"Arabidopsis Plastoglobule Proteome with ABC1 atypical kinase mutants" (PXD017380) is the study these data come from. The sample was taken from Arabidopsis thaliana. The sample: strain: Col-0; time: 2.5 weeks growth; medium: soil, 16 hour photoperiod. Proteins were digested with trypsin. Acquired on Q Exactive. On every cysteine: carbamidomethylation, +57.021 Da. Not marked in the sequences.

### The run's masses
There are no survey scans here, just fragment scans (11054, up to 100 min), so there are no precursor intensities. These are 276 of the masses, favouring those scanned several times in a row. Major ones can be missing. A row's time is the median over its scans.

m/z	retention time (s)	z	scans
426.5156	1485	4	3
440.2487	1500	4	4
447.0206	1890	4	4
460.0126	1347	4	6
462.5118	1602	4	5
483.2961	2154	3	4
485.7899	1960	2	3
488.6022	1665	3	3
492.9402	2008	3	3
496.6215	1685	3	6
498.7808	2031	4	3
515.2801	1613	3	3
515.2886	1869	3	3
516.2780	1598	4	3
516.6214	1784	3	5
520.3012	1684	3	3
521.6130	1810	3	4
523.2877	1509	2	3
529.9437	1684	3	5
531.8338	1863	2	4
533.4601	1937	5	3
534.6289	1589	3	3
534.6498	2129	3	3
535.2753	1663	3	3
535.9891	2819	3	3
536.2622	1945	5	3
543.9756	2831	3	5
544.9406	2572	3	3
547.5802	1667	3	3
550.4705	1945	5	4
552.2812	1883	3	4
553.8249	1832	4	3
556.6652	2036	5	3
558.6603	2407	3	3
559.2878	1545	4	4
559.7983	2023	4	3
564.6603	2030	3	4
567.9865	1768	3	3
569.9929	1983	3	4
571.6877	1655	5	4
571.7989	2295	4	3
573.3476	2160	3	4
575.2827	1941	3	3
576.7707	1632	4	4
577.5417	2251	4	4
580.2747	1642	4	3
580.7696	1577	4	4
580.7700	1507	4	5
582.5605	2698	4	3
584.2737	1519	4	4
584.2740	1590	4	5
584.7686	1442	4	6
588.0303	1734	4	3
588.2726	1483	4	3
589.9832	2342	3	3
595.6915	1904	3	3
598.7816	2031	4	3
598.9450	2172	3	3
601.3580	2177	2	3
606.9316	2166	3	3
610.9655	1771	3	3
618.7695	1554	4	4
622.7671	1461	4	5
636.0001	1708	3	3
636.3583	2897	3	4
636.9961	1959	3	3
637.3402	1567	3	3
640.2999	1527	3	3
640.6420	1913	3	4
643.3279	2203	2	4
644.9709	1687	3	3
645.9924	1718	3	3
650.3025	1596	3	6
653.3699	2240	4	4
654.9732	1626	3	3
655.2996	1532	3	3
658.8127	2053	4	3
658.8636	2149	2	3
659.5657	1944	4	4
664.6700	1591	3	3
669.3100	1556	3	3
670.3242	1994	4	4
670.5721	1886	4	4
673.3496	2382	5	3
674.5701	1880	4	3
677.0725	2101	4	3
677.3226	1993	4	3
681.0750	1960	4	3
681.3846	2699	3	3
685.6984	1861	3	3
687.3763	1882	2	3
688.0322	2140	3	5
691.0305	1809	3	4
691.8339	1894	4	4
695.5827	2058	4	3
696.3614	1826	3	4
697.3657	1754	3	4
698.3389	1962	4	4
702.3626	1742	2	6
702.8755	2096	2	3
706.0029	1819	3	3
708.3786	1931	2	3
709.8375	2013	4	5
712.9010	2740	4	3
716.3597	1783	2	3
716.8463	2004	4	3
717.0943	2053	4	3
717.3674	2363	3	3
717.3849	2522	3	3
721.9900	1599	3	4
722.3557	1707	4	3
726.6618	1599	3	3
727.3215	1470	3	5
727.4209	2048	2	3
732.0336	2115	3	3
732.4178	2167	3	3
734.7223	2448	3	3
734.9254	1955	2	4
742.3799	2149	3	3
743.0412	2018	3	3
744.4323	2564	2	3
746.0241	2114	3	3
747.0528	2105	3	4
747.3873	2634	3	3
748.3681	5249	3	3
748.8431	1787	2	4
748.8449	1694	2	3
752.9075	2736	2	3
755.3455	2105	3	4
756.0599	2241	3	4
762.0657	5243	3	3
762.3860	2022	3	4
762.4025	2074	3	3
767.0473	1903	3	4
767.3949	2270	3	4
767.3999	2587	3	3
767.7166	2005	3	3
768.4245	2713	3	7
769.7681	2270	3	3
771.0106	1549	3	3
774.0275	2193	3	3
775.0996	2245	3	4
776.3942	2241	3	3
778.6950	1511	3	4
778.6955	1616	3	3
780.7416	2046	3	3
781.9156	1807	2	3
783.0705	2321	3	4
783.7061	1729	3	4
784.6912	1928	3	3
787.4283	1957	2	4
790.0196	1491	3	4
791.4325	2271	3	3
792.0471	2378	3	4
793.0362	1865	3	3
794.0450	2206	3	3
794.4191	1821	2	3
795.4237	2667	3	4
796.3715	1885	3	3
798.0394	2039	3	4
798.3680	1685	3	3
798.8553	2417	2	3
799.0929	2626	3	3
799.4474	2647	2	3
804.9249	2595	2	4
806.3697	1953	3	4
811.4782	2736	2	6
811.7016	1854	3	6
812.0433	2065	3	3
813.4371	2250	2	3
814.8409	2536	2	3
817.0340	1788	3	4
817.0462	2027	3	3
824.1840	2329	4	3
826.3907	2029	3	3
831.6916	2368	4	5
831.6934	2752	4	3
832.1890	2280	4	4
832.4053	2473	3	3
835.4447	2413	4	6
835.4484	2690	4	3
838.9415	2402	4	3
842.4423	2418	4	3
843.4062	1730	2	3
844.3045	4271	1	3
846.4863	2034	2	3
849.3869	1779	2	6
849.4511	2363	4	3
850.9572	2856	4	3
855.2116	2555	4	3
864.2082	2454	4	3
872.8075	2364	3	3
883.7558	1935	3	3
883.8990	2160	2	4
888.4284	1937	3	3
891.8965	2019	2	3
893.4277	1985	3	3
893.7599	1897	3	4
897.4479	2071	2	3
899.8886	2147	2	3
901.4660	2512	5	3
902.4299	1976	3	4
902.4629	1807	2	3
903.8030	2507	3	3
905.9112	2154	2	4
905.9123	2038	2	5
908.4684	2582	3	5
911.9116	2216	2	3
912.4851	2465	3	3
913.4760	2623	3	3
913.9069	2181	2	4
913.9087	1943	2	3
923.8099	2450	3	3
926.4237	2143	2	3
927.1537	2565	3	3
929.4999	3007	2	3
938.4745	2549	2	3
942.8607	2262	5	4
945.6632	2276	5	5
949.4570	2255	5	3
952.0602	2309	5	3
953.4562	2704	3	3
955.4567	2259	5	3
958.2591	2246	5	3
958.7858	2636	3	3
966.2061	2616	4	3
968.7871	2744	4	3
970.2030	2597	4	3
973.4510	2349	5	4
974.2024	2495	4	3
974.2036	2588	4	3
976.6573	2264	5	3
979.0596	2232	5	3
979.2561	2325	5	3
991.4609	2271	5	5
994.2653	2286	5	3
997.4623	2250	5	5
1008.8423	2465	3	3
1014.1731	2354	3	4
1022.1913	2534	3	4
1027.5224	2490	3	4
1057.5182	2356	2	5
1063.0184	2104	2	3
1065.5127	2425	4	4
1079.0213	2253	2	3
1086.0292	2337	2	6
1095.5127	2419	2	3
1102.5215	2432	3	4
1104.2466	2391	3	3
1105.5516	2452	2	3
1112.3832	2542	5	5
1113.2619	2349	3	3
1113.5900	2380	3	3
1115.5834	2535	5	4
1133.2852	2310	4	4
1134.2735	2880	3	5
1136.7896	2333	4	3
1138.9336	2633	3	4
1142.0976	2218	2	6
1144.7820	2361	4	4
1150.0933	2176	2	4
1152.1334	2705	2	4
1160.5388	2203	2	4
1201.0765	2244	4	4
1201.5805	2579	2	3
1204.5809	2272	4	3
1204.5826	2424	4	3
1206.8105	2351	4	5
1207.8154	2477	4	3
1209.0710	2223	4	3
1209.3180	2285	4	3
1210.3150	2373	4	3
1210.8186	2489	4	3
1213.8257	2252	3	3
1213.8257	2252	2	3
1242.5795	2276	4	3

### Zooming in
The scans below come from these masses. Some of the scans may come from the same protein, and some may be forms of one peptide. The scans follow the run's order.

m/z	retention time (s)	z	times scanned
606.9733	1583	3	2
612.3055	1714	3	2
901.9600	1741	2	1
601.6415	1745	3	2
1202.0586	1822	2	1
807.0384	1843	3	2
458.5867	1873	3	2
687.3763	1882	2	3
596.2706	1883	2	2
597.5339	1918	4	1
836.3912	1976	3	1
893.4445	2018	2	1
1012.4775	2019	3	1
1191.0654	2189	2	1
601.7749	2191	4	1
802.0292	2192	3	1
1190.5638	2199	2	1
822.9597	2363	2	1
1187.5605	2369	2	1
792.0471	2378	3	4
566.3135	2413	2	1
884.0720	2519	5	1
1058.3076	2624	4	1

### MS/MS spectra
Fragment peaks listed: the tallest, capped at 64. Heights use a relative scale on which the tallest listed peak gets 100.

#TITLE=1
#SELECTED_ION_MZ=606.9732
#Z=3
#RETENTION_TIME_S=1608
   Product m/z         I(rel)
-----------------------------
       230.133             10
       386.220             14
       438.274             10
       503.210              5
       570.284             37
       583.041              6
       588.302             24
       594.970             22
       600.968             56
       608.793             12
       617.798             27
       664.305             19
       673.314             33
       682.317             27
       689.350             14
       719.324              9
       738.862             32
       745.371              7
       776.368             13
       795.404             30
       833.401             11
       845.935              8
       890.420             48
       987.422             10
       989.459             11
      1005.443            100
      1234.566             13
Peak assignments:
386.220  y3
588.302  y4
689.350  y5
776.368  y6
833.401  y7
890.420  y8
1005.443  y9
1234.566  y11
617.798  y11 2+
682.317  y12 2+
738.862  y13 2+
795.404  y14 2+
845.935  y15 2+
570.284  y4-H2O
987.422  y9-H2O
608.793  y11-H2O 2+
673.314  y12-H2O 2+
438.274  b4-H2O
600.968  p-H2O 3+
Candidate: QTLLETKDGGSTW(ox)NPR [0.75]

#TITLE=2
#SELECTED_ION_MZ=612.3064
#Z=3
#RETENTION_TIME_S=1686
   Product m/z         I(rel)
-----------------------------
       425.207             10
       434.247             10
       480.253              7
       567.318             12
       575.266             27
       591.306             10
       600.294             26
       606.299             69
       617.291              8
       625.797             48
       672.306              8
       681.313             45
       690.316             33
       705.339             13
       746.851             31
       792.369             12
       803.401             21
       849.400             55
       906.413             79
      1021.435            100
Peak assignments:
705.339  y5
792.369  y6
849.400  y7
425.207  y7 2+
906.413  y8
1021.435  y9
575.266  y10 2+
625.797  y11 2+
690.316  y12 2+
746.851  y13 2+
803.401  y14 2+
617.291  y11-NH3 2+
681.313  y12-H2O 2+
567.318  b5-H2O
606.299  p-H2O 3+
Candidate: QTLLETKDGGSTW(diox)NPR [0.85]

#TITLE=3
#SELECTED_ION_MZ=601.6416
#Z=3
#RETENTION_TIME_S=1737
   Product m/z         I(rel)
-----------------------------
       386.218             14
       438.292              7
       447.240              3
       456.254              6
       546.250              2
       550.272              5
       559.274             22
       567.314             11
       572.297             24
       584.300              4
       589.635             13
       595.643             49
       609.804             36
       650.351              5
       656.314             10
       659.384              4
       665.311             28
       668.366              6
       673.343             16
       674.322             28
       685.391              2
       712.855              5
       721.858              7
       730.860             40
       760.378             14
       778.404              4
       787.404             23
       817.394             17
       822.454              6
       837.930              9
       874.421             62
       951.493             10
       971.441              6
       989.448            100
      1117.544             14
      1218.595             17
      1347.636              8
Compared with scan 2, the neutral mass is about 31.99 Da lighter. Shifted by that mass: that scan's y5 to 673.343, y6 to 760.378, y7 to 817.394, y8 to 874.421, y9 to 989.448.
Peak assignments:
386.218  y3
572.297  y4
673.343  y5
760.378  y6
817.394  y7
874.421  y8
989.448  y9
1117.544  y10
559.274  y10 2+
1218.595  y11
609.804  y11 2+
1347.636  y12
674.322  y12 2+
730.860  y13 2+
787.404  y14 2+
837.930  y15 2+
656.314  y5-NH3
971.441  y9-H2O
550.272  y10-H2O 2+
665.311  y12-H2O 2+
721.858  y13-H2O 2+
778.404  y14-H2O 2+
567.314  b5-H2O
668.366  b6-H2O
595.643  p-H2O 3+
Candidate: QTLLETKDGGSTWNPR [0.99]

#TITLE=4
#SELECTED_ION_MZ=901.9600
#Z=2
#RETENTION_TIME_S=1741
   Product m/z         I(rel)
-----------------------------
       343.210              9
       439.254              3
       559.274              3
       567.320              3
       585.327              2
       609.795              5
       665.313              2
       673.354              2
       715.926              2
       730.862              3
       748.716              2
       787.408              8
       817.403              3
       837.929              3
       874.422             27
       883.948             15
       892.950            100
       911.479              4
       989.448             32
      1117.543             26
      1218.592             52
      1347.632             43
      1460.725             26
The same neutral mass as scan 3, in a different charge state and at about the same time. The peaks in common include scan 3's y10, y10 2+, y11, y11 2+, y12, y13 2+, y14 2+ and y15 2+.
Peak assignments:
817.403  y7
874.422  y8
989.448  y9
1117.543  y10
559.274  y10 2+
1218.592  y11
609.795  y11 2+
1347.632  y12
1460.725  y13
730.862  y13 2+
787.408  y14 2+
837.929  y15 2+
585.327  b5
665.313  y12-H2O 2+
439.254  b4-NH3
567.320  b5-H2O
911.479  b8-H2O
892.950  p-H2O 2+
Candidate: QTLLETKDGGSTWNPR [0.99]

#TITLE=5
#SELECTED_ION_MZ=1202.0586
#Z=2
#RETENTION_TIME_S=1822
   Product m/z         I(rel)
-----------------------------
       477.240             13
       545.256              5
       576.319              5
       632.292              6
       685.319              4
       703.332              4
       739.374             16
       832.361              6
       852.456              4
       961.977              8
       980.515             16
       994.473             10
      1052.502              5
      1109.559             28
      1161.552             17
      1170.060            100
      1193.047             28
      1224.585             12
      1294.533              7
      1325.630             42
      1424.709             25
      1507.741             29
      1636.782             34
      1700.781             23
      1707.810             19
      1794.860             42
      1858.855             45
Peak assignments:
477.240  y4
576.319  y5
739.374  y6
852.456  y7
980.515  y9
1109.559  y10
1224.585  y11
1325.630  y12
1424.709  y13
1700.781  y15
1858.855  y17
545.256  b5
632.292  b6
703.332  b7
832.361  b8
1294.533  b12
1507.741  y14-CH4SO
1636.782  y15-CH4SO
1707.810  y16-CH4SO
1794.860  y17-CH4SO
685.319  b7-H2O
1170.060  p-CH4SO 2+
1193.047  p-H2O 2+
Candidate: ATEDKSAEM(ox)VTDEGAIYVTSNR [0.99]

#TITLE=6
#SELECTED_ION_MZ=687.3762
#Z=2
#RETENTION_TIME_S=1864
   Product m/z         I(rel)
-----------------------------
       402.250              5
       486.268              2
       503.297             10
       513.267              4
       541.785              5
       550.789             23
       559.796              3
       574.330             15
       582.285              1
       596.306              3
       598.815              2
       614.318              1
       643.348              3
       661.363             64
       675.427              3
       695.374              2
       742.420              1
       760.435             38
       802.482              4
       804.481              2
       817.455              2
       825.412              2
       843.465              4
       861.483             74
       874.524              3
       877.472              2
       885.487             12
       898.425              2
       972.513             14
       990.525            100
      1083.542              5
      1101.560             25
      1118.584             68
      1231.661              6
Peak assignments:
402.250  y3
503.297  y4
574.330  y5
661.363  y6
760.435  y7
861.483  y8
990.525  y9
1118.584  y10
559.796  y10 2+
1231.661  y11
513.267  b5
614.318  b6
972.513  b10
486.268  y4-NH3
643.348  y6-H2O
742.420  y7-H2O
843.465  y8-H2O
1101.560  y10-NH3
550.789  y10-H2O 2+
596.306  b6-H2O
695.374  b7-H2O
Candidate: AAIQETVSATLNR [0.99]

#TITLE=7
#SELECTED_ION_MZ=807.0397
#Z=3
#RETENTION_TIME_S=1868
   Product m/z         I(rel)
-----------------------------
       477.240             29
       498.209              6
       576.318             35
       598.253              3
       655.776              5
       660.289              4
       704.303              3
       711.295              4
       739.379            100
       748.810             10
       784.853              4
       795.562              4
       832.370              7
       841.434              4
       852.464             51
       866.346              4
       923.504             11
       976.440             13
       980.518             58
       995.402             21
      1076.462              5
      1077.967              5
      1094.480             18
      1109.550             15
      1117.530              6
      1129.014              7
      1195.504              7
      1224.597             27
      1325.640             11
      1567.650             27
Against scan 5, the neutral mass is about 15.99 Da heavier. Recurring here: scan 5's y4, y5, y6, y7, y9, y10, y11 and y12.
Peak assignments:
477.240  y4
576.318  y5
739.379  y6
852.464  y7
923.504  y8
980.518  y9
1109.550  y10
1224.597  y11
1325.640  y12
832.370  b8
995.402  b9
498.209  b9 2+
1094.480  b10
1195.504  b11
598.253  b11 2+
655.776  b12 2+
748.810  b14 2+
1567.650  b15
1076.462  b10-H2O
711.295  b13-H2O 2+
Candidate: ATEDKSAEM(diox)VTDEGAIYVTSNR [0.85]

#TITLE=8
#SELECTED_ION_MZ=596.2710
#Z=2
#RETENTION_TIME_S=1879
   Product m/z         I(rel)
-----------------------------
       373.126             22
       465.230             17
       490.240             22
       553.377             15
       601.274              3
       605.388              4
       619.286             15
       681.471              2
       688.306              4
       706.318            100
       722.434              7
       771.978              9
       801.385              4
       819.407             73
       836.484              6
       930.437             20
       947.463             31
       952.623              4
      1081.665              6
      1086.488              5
Peak assignments:
490.240  y3
619.286  y4
706.318  y5
819.407  y6
947.463  y7
601.274  y4-H2O
688.306  y5-H2O
801.385  y6-H2O
930.437  y7-NH3
465.230  y7-H2O 2+
Candidate: DEQLSEWER [0.99]

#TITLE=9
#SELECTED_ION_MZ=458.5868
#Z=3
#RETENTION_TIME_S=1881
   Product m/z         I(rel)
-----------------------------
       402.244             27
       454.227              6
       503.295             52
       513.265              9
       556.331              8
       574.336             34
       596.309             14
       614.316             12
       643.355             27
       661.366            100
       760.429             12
The same neutral mass as scan 6, at another charge and at about the same time. The peaks in common include that scan's b5, b6, y3, y4, y5, y6 and y7.
Peak assignments:
402.244  y3
503.295  y4
574.336  y5
661.366  y6
760.429  y7
513.265  b5
614.316  b6
556.331  y5-H2O
643.355  y6-H2O
596.309  b6-H2O
Candidate: AAIQETVSATLNR [0.99]

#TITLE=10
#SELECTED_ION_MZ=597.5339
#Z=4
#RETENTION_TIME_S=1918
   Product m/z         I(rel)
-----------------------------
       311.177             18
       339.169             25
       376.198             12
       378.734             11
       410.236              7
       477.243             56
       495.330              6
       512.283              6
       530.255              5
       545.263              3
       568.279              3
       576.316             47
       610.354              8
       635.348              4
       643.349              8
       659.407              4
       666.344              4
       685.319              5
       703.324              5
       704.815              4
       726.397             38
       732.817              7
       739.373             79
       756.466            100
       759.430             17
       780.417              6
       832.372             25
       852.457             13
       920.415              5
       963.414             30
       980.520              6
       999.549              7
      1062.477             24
Compared with scan 5, this peptide measures about 16.00 Da lighter. Shared peaks include scan 5's b5, b7, b8, y4, y5, y6, y7 and y9.
Peak assignments:
376.198  y3
477.243  y4
576.316  y5
739.373  y6
852.457  y7
980.520  y9
545.263  b5
703.324  b7
832.372  b8
963.414  b9
1062.477  b10
732.817  b14 2+
685.319  b7-H2O
Candidate: ATEDKSAEMVTDEGAIYVTSNR [0.99]

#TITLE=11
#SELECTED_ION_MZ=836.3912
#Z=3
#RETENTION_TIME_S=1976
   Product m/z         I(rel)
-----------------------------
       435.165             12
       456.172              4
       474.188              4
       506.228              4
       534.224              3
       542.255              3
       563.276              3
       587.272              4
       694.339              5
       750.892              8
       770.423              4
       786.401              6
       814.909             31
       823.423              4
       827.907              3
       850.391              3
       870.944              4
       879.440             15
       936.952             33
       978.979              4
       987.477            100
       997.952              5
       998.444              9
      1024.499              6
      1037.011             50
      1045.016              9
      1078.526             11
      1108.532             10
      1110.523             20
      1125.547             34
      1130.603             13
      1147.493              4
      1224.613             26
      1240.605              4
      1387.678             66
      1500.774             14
Peak assignments:
823.423  y6
1024.499  y8
1125.547  y9
563.276  y9 2+
1224.613  y10
1387.678  y11
694.339  y11 2+
1500.774  y12
750.892  y12 2+
786.401  y13 2+
814.909  y14 2+
879.440  y15 2+
936.952  y16 2+
987.477  y17 2+
1037.011  y18 2+
1110.523  y19 2+
534.224  b5
1108.532  y9-NH3
1078.526  y19-CH4SO 2+
506.228  a5
Candidate: SAEM(ox)VTDEGAIYVTSNRGYNWK [0.99]

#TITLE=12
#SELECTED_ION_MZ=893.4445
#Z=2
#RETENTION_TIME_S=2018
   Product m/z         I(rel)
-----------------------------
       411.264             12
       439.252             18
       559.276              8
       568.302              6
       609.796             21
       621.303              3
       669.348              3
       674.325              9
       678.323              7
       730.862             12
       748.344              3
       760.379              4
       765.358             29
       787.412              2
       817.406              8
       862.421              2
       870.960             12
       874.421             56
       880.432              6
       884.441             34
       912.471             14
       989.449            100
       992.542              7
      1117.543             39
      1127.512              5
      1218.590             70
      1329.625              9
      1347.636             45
Against scan 3, the neutral mass is about 17.03 Da lighter. Recurring here: that scan's y10, y10 2+, y11, y11 2+, y12, y12 2+, y13 2+ and y14 2+.
Peak assignments:
760.379  y6
817.406  y7
874.421  y8
989.449  y9
1117.543  y10
559.276  y10 2+
1218.590  y11
609.796  y11 2+
1347.636  y12
674.325  y12 2+
730.862  y13 2+
787.412  y14 2+
439.252  b4
568.302  b5
669.348  b6
912.471  b8
1329.625  y12-H2O
411.264  a4
884.441  p-H2O 2+
Candidate: (pyro)-QTLLETKDGGSTWNPR [0.99]

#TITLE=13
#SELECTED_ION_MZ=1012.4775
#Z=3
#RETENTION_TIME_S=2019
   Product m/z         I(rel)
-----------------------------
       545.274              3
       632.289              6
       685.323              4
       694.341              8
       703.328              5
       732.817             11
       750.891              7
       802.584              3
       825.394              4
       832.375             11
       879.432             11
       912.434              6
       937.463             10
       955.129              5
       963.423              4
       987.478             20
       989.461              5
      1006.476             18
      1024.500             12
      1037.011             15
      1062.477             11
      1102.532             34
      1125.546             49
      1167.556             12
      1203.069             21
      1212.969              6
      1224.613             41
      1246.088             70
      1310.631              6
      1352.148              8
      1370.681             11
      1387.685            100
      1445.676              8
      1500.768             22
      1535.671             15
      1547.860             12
Compared with scan 10, the neutral mass is about 648.30 Da heavier. Recurring here: that scan's b7, b8, b9, b10 and b14 2+. Shifted by that mass: that scan's y3 to 1024.500 (y8 here), y4 to 1125.546 (y9 here), y5 to 1224.613 (y10 here), y6 to 1387.685 (y11 here), y7 to 1500.768 (y12 here).
Peak assignments:
937.463  y7
1024.500  y8
1125.546  y9
1224.613  y10
1387.685  y11
694.341  y11 2+
1500.768  y12
750.891  y12 2+
879.432  y15 2+
987.478  y17 2+
1037.011  y18 2+
1102.532  y19 2+
1246.088  y22 2+
632.289  b6
703.328  b7
832.375  b8
963.423  b9
1062.477  b10
732.817  b14 2+
1535.671  b15
1006.476  b19 2+
1352.148  b25 2+
1370.681  y11-NH3
685.323  b7-H2O
Candidate: ATEDKSAEMVTDEGAIYVTSNRGYNWK [0.99]

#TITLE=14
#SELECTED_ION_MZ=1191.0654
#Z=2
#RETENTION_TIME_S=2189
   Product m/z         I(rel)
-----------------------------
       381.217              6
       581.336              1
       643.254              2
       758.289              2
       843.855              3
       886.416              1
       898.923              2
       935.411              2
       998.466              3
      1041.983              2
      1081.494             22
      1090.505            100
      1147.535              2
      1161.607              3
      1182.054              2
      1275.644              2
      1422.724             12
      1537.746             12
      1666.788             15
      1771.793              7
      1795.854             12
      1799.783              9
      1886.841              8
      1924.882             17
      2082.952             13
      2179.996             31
Peak assignments:
381.217  y3
581.336  y5
1161.607  y9
1275.644  y10
1422.724  y11
1537.746  y12
1666.788  y13
1795.854  y14
1924.882  y15
998.466  y16 2+
2082.952  y17
1041.983  y17 2+
2179.996  y18
1090.505  y18 2+
1799.783  b15
1886.841  b16
1081.494  y18-H2O 2+
935.411  b16-NH3 2+
1771.793  a15
1182.054  p-NH3 2+
Candidate: SIPSAEEEDFNYRFNSISFK via the M+1 peak [0.99]

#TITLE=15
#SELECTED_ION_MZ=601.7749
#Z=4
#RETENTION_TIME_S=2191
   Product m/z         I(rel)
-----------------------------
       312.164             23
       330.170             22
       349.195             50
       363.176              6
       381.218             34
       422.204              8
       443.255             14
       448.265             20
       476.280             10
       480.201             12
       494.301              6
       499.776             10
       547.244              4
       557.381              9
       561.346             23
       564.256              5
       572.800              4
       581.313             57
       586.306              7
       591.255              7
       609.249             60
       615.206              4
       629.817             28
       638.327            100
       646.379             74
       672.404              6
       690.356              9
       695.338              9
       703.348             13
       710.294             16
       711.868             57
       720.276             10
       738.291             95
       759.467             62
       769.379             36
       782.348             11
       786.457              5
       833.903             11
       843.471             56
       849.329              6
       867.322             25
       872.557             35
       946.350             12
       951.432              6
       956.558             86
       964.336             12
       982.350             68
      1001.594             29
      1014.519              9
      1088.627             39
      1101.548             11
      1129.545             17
Peak assignments:
381.218  y3
494.301  y4
499.776  y8 2+
581.313  y9 2+
638.327  y10 2+
711.868  y11 2+
769.379  y12 2+
833.903  y13 2+
609.249  b6
738.291  b7
867.322  b8
982.350  b9
476.280  y4-H2O
572.800  y9-NH3 2+
629.817  y10-NH3 2+
703.348  y11-NH3 2+
720.276  b7-H2O
849.329  b8-H2O
964.336  b9-H2O
710.294  a7
Candidate: SIPSAEEEDFNYRFNSISFK with an aluminium ion in place of three protons (+23.958 Da) (unlocalised) [0.40]

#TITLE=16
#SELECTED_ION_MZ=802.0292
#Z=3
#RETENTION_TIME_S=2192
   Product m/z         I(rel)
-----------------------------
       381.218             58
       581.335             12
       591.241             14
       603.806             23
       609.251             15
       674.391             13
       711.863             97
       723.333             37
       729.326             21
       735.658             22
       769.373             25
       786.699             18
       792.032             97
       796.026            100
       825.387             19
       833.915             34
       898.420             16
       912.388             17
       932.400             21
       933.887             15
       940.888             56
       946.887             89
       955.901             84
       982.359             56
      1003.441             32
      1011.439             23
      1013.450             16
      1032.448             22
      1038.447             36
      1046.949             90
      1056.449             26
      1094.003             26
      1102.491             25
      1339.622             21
Peak assignments:
381.218  y3
581.335  y5
711.863  y11 2+
769.373  y12 2+
833.915  y13 2+
898.420  y14 2+
1102.491  y18 2+
609.251  b6
982.359  b9
912.388  b15 2+
955.901  b16 2+
825.387  y13-NH3 2+
591.241  b6-H2O
946.887  b16-H2O 2+
1003.441  b17-H2O 2+
1046.949  b18-H2O 2+
796.026  p-H2O 3+
Candidate: SIPSAEEEDFNYRFNSISFK, carrying an aluminium ion in place of three protons (+23.958 Da) at an undetermined site [0.40]

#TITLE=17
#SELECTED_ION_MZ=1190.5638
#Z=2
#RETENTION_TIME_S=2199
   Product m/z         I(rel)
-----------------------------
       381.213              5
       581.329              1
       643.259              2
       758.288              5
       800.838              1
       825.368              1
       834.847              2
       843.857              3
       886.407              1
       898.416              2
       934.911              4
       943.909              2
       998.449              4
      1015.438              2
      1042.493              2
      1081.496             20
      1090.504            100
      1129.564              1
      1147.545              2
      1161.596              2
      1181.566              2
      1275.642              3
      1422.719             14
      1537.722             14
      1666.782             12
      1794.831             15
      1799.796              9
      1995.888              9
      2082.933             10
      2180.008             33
Peak assignments:
381.213  y3
581.329  y5
1161.596  y9
1275.642  y10
1422.719  y11
1537.722  y12
1666.782  y13
898.416  y14 2+
1995.888  y16
998.449  y16 2+
2082.933  y17
2180.008  y18
1090.504  y18 2+
1799.796  b15
943.909  b16 2+
1081.496  y18-H2O 2+
825.368  b8-H2O
834.847  b14-NH3 2+
934.911  b16-H2O 2+
1181.566  p-H2O 2+
643.259  internal PSAEEE
Candidate: SIPSAEEEDFNYRFNSISFK [0.99]

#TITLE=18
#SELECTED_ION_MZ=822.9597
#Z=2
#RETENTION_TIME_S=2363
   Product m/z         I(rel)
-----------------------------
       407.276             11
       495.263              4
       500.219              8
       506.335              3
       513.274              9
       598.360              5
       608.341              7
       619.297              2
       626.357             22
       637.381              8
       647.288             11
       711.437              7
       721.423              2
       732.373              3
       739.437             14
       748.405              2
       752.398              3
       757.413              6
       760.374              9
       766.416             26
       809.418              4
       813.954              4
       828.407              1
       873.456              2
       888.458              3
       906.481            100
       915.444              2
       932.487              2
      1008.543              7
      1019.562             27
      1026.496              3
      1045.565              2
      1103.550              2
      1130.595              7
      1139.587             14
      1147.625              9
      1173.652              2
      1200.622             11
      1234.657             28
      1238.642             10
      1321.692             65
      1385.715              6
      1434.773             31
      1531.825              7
Peak assignments:
506.335  y4
637.381  y5
752.398  y6
809.418  y7
906.481  y8
1019.562  y9
1147.625  y10
1234.657  y11
1321.692  y12
1434.773  y13
1531.825  y14
766.416  y14 2+
626.357  b6
739.437  b7
1008.543  b10
1139.587  b11
1238.642  b12
1385.715  b13
888.458  y8-H2O
1130.595  y10-NH3
757.413  y14-H2O 2+
608.341  b6-H2O
721.423  b7-H2O
598.360  a6
813.954  p-H2O 2+
500.219  internal PGDMV
647.288  internal PGDMVF
Candidate: IPLSSQLPGDMVFIK [0.99]

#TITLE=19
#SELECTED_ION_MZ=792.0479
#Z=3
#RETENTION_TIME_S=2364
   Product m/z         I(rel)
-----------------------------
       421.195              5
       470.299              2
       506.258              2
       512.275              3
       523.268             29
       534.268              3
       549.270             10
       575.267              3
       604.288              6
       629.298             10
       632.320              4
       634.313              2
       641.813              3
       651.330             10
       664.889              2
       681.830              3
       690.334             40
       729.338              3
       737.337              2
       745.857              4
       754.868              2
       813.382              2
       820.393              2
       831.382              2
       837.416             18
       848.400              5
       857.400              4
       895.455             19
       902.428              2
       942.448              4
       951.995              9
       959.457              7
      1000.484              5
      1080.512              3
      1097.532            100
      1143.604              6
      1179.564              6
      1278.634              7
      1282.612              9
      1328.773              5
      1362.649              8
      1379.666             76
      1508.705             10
Peak assignments:
523.268  y4
651.330  y5
837.416  y6
1000.484  y7
1097.532  y8
549.270  y8 2+
1282.612  y10
641.813  y10 2+
1379.666  y11
690.334  y11 2+
1508.705  y12
754.868  y12 2+
634.313  y5-NH3
820.393  y6-NH3
1080.512  y8-NH3
1362.649  y11-NH3
681.830  y11-NH3 2+
745.857  y12-H2O 2+
848.400  b7-H2O
575.267  internal QPYW
729.338  internal PGQPYW
Candidate: GNFFLTWEPGQPYWQPHNR [0.90]

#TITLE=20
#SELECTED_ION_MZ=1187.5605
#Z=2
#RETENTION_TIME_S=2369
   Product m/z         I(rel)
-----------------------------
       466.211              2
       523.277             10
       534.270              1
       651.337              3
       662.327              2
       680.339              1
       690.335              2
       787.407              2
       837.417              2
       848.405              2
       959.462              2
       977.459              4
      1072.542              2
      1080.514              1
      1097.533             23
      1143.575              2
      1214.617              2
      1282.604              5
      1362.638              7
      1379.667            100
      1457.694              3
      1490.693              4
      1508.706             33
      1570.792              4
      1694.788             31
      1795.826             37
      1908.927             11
Same neutral mass as scan 19, in a different charge state and at about the same time. The peaks in common include scan 19's y4, y5, y6, y8, y10, y11, y11 2+ and y12.
Peak assignments:
523.277  y4
651.337  y5
837.417  y6
1097.533  y8
1282.604  y10
1379.667  y11
690.335  y11 2+
1508.706  y12
1694.788  y13
1795.826  y14
1908.927  y15
466.211  b4
680.339  b6
1080.514  y8-NH3
1362.638  y11-NH3
1490.693  y12-H2O
662.327  b6-H2O
848.405  b7-H2O
977.459  b8-H2O
Candidate: GNFFLTWEPGQPYWQPHNR [0.90]

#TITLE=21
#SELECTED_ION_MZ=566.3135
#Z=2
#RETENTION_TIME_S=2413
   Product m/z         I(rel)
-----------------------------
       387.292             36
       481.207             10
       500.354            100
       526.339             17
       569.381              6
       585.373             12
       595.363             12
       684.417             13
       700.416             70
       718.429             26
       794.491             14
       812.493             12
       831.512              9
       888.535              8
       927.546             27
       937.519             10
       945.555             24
Peak assignments:
500.354  y4
718.429  y5
831.512  y6
888.535  y7
945.555  y8
Candidate: ADGGLW(diox)LLVR [0.90]

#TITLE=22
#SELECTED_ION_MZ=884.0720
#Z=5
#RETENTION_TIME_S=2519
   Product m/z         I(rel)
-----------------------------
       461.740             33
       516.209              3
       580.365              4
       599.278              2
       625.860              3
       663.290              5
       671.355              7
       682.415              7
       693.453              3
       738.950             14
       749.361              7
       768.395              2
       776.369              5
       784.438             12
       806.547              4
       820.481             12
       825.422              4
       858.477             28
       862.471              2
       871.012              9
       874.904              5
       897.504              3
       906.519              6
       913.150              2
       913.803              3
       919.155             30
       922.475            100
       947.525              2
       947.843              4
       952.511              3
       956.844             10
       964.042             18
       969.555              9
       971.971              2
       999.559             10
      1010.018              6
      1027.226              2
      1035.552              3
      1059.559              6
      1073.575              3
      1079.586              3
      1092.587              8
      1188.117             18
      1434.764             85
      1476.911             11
Peak assignments:
768.395  y6
825.422  y7
922.475  y8
461.740  y8 2+
1035.552  y9
1059.559  y18 2+
671.355  b6
784.438  b7
969.555  b9
625.860  b12 2+
682.415  b13 2+
1476.911  b14
738.950  b14 2+
820.481  b15 2+
871.012  b16 2+
906.519  b17 2+
964.042  b18 2+
999.559  b19 2+
1092.587  b21 2+
919.155  b25 3+
1434.764  b26 2+
956.844  b26 3+
858.477  y8-CH4SO
Candidate: GKEGWIIGKPAILLYTADAGENWDRIPLSSQLPGDM(ox)VFIK via the M+1 peak [0.85]

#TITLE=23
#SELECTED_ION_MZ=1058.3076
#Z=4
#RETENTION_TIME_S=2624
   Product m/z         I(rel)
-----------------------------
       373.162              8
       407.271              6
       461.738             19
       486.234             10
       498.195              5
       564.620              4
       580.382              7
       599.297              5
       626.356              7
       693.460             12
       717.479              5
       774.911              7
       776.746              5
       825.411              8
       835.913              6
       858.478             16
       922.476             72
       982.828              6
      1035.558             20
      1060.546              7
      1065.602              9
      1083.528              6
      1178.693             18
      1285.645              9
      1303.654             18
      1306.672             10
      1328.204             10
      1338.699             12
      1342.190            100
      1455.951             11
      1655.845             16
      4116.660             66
Peak assignments:
407.271  y3
825.411  y7
922.476  y8
461.738  y8 2+
1035.558  y9
486.234  b4
1065.602  b10
1178.693  b11
1285.645  b23 2+
1342.190  b24 2+
Candidate: EGWIIGKPAILLYTADAGENWDRIPLSSQLPGDM(ox)VFIK [0.60]

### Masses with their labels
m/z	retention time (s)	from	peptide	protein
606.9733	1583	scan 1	QTLLETKDGGSTW(ox)NPR (uncertain)	HCF136, if the peptide is right
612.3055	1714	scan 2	QTLLETKDGGSTW(diox)NPR	HCF136
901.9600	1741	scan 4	QTLLETKDGGSTWNPR	HCF136
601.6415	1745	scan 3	QTLLETKDGGSTWNPR	HCF136
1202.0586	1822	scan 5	ATEDKSAEM(ox)VTDEGAIYVTSNR	HCF136
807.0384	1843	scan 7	ATEDKSAEM(diox)VTDEGAIYVTSNR	HCF136
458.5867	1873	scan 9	AAIQETVSATLNR	HCF136
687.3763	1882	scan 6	AAIQETVSATLNR	HCF136
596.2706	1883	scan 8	DEQLSEWER	HCF136
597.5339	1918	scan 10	ATEDKSAEMVTDEGAIYVTSNR	HCF136
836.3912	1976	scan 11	SAEM(ox)VTDEGAIYVTSNRGYNWK	HCF136
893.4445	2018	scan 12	(pyro)-QTLLETKDGGSTWNPR	HCF136
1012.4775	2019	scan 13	ATEDKSAEMVTDEGAIYVTSNRGYNWK	HCF136
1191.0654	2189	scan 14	SIPSAEEEDFNYRFNSISFK via the M+1 peak	HCF136
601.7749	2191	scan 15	SIPSAEEEDFNYRFNSISFK with an aluminium ion in place of three protons (+23.958 Da); the site is not settled (only a guess)	HCF136, if the peptide is right
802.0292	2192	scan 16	SIPSAEEEDFNYRFNSISFK, carrying an aluminium ion in place of three protons (+23.958 Da) at an undetermined site (only a guess)	HCF136, if the peptide is right
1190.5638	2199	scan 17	SIPSAEEEDFNYRFNSISFK	HCF136
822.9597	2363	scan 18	IPLSSQLPGDMVFIK	HCF136
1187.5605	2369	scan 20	GNFFLTWEPGQPYWQPHNR	HCF136
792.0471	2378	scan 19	GNFFLTWEPGQPYWQPHNR	HCF136
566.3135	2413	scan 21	ADGGLW(diox)LLVR	HCF136
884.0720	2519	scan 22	GKEGWIIGKPAILLYTADAGENWDRIPLSSQLPGDM(ox)VFIK via the M+1 peak	HCF136
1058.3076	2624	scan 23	EGWIIGKPAILLYTADAGENWDRIPLSSQLPGDM(ox)VFIK (uncertain)	HCF136, if the peptide is right

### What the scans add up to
- Scans 2, 3, 4, 5, 6, 7, 8, 9, 10, 11, 12, 13, 14, 17, 18, 19, 20, 21 and 22: 11 peptides of Photosystem II stability/assembly factor HCF136, chloroplastic (HCF136, O82660). These scans cover residues 79-87, 118-233, 267-285 and 298-307 of its 403 residues. Scans 1, 15, 16 and 23 may belong here too.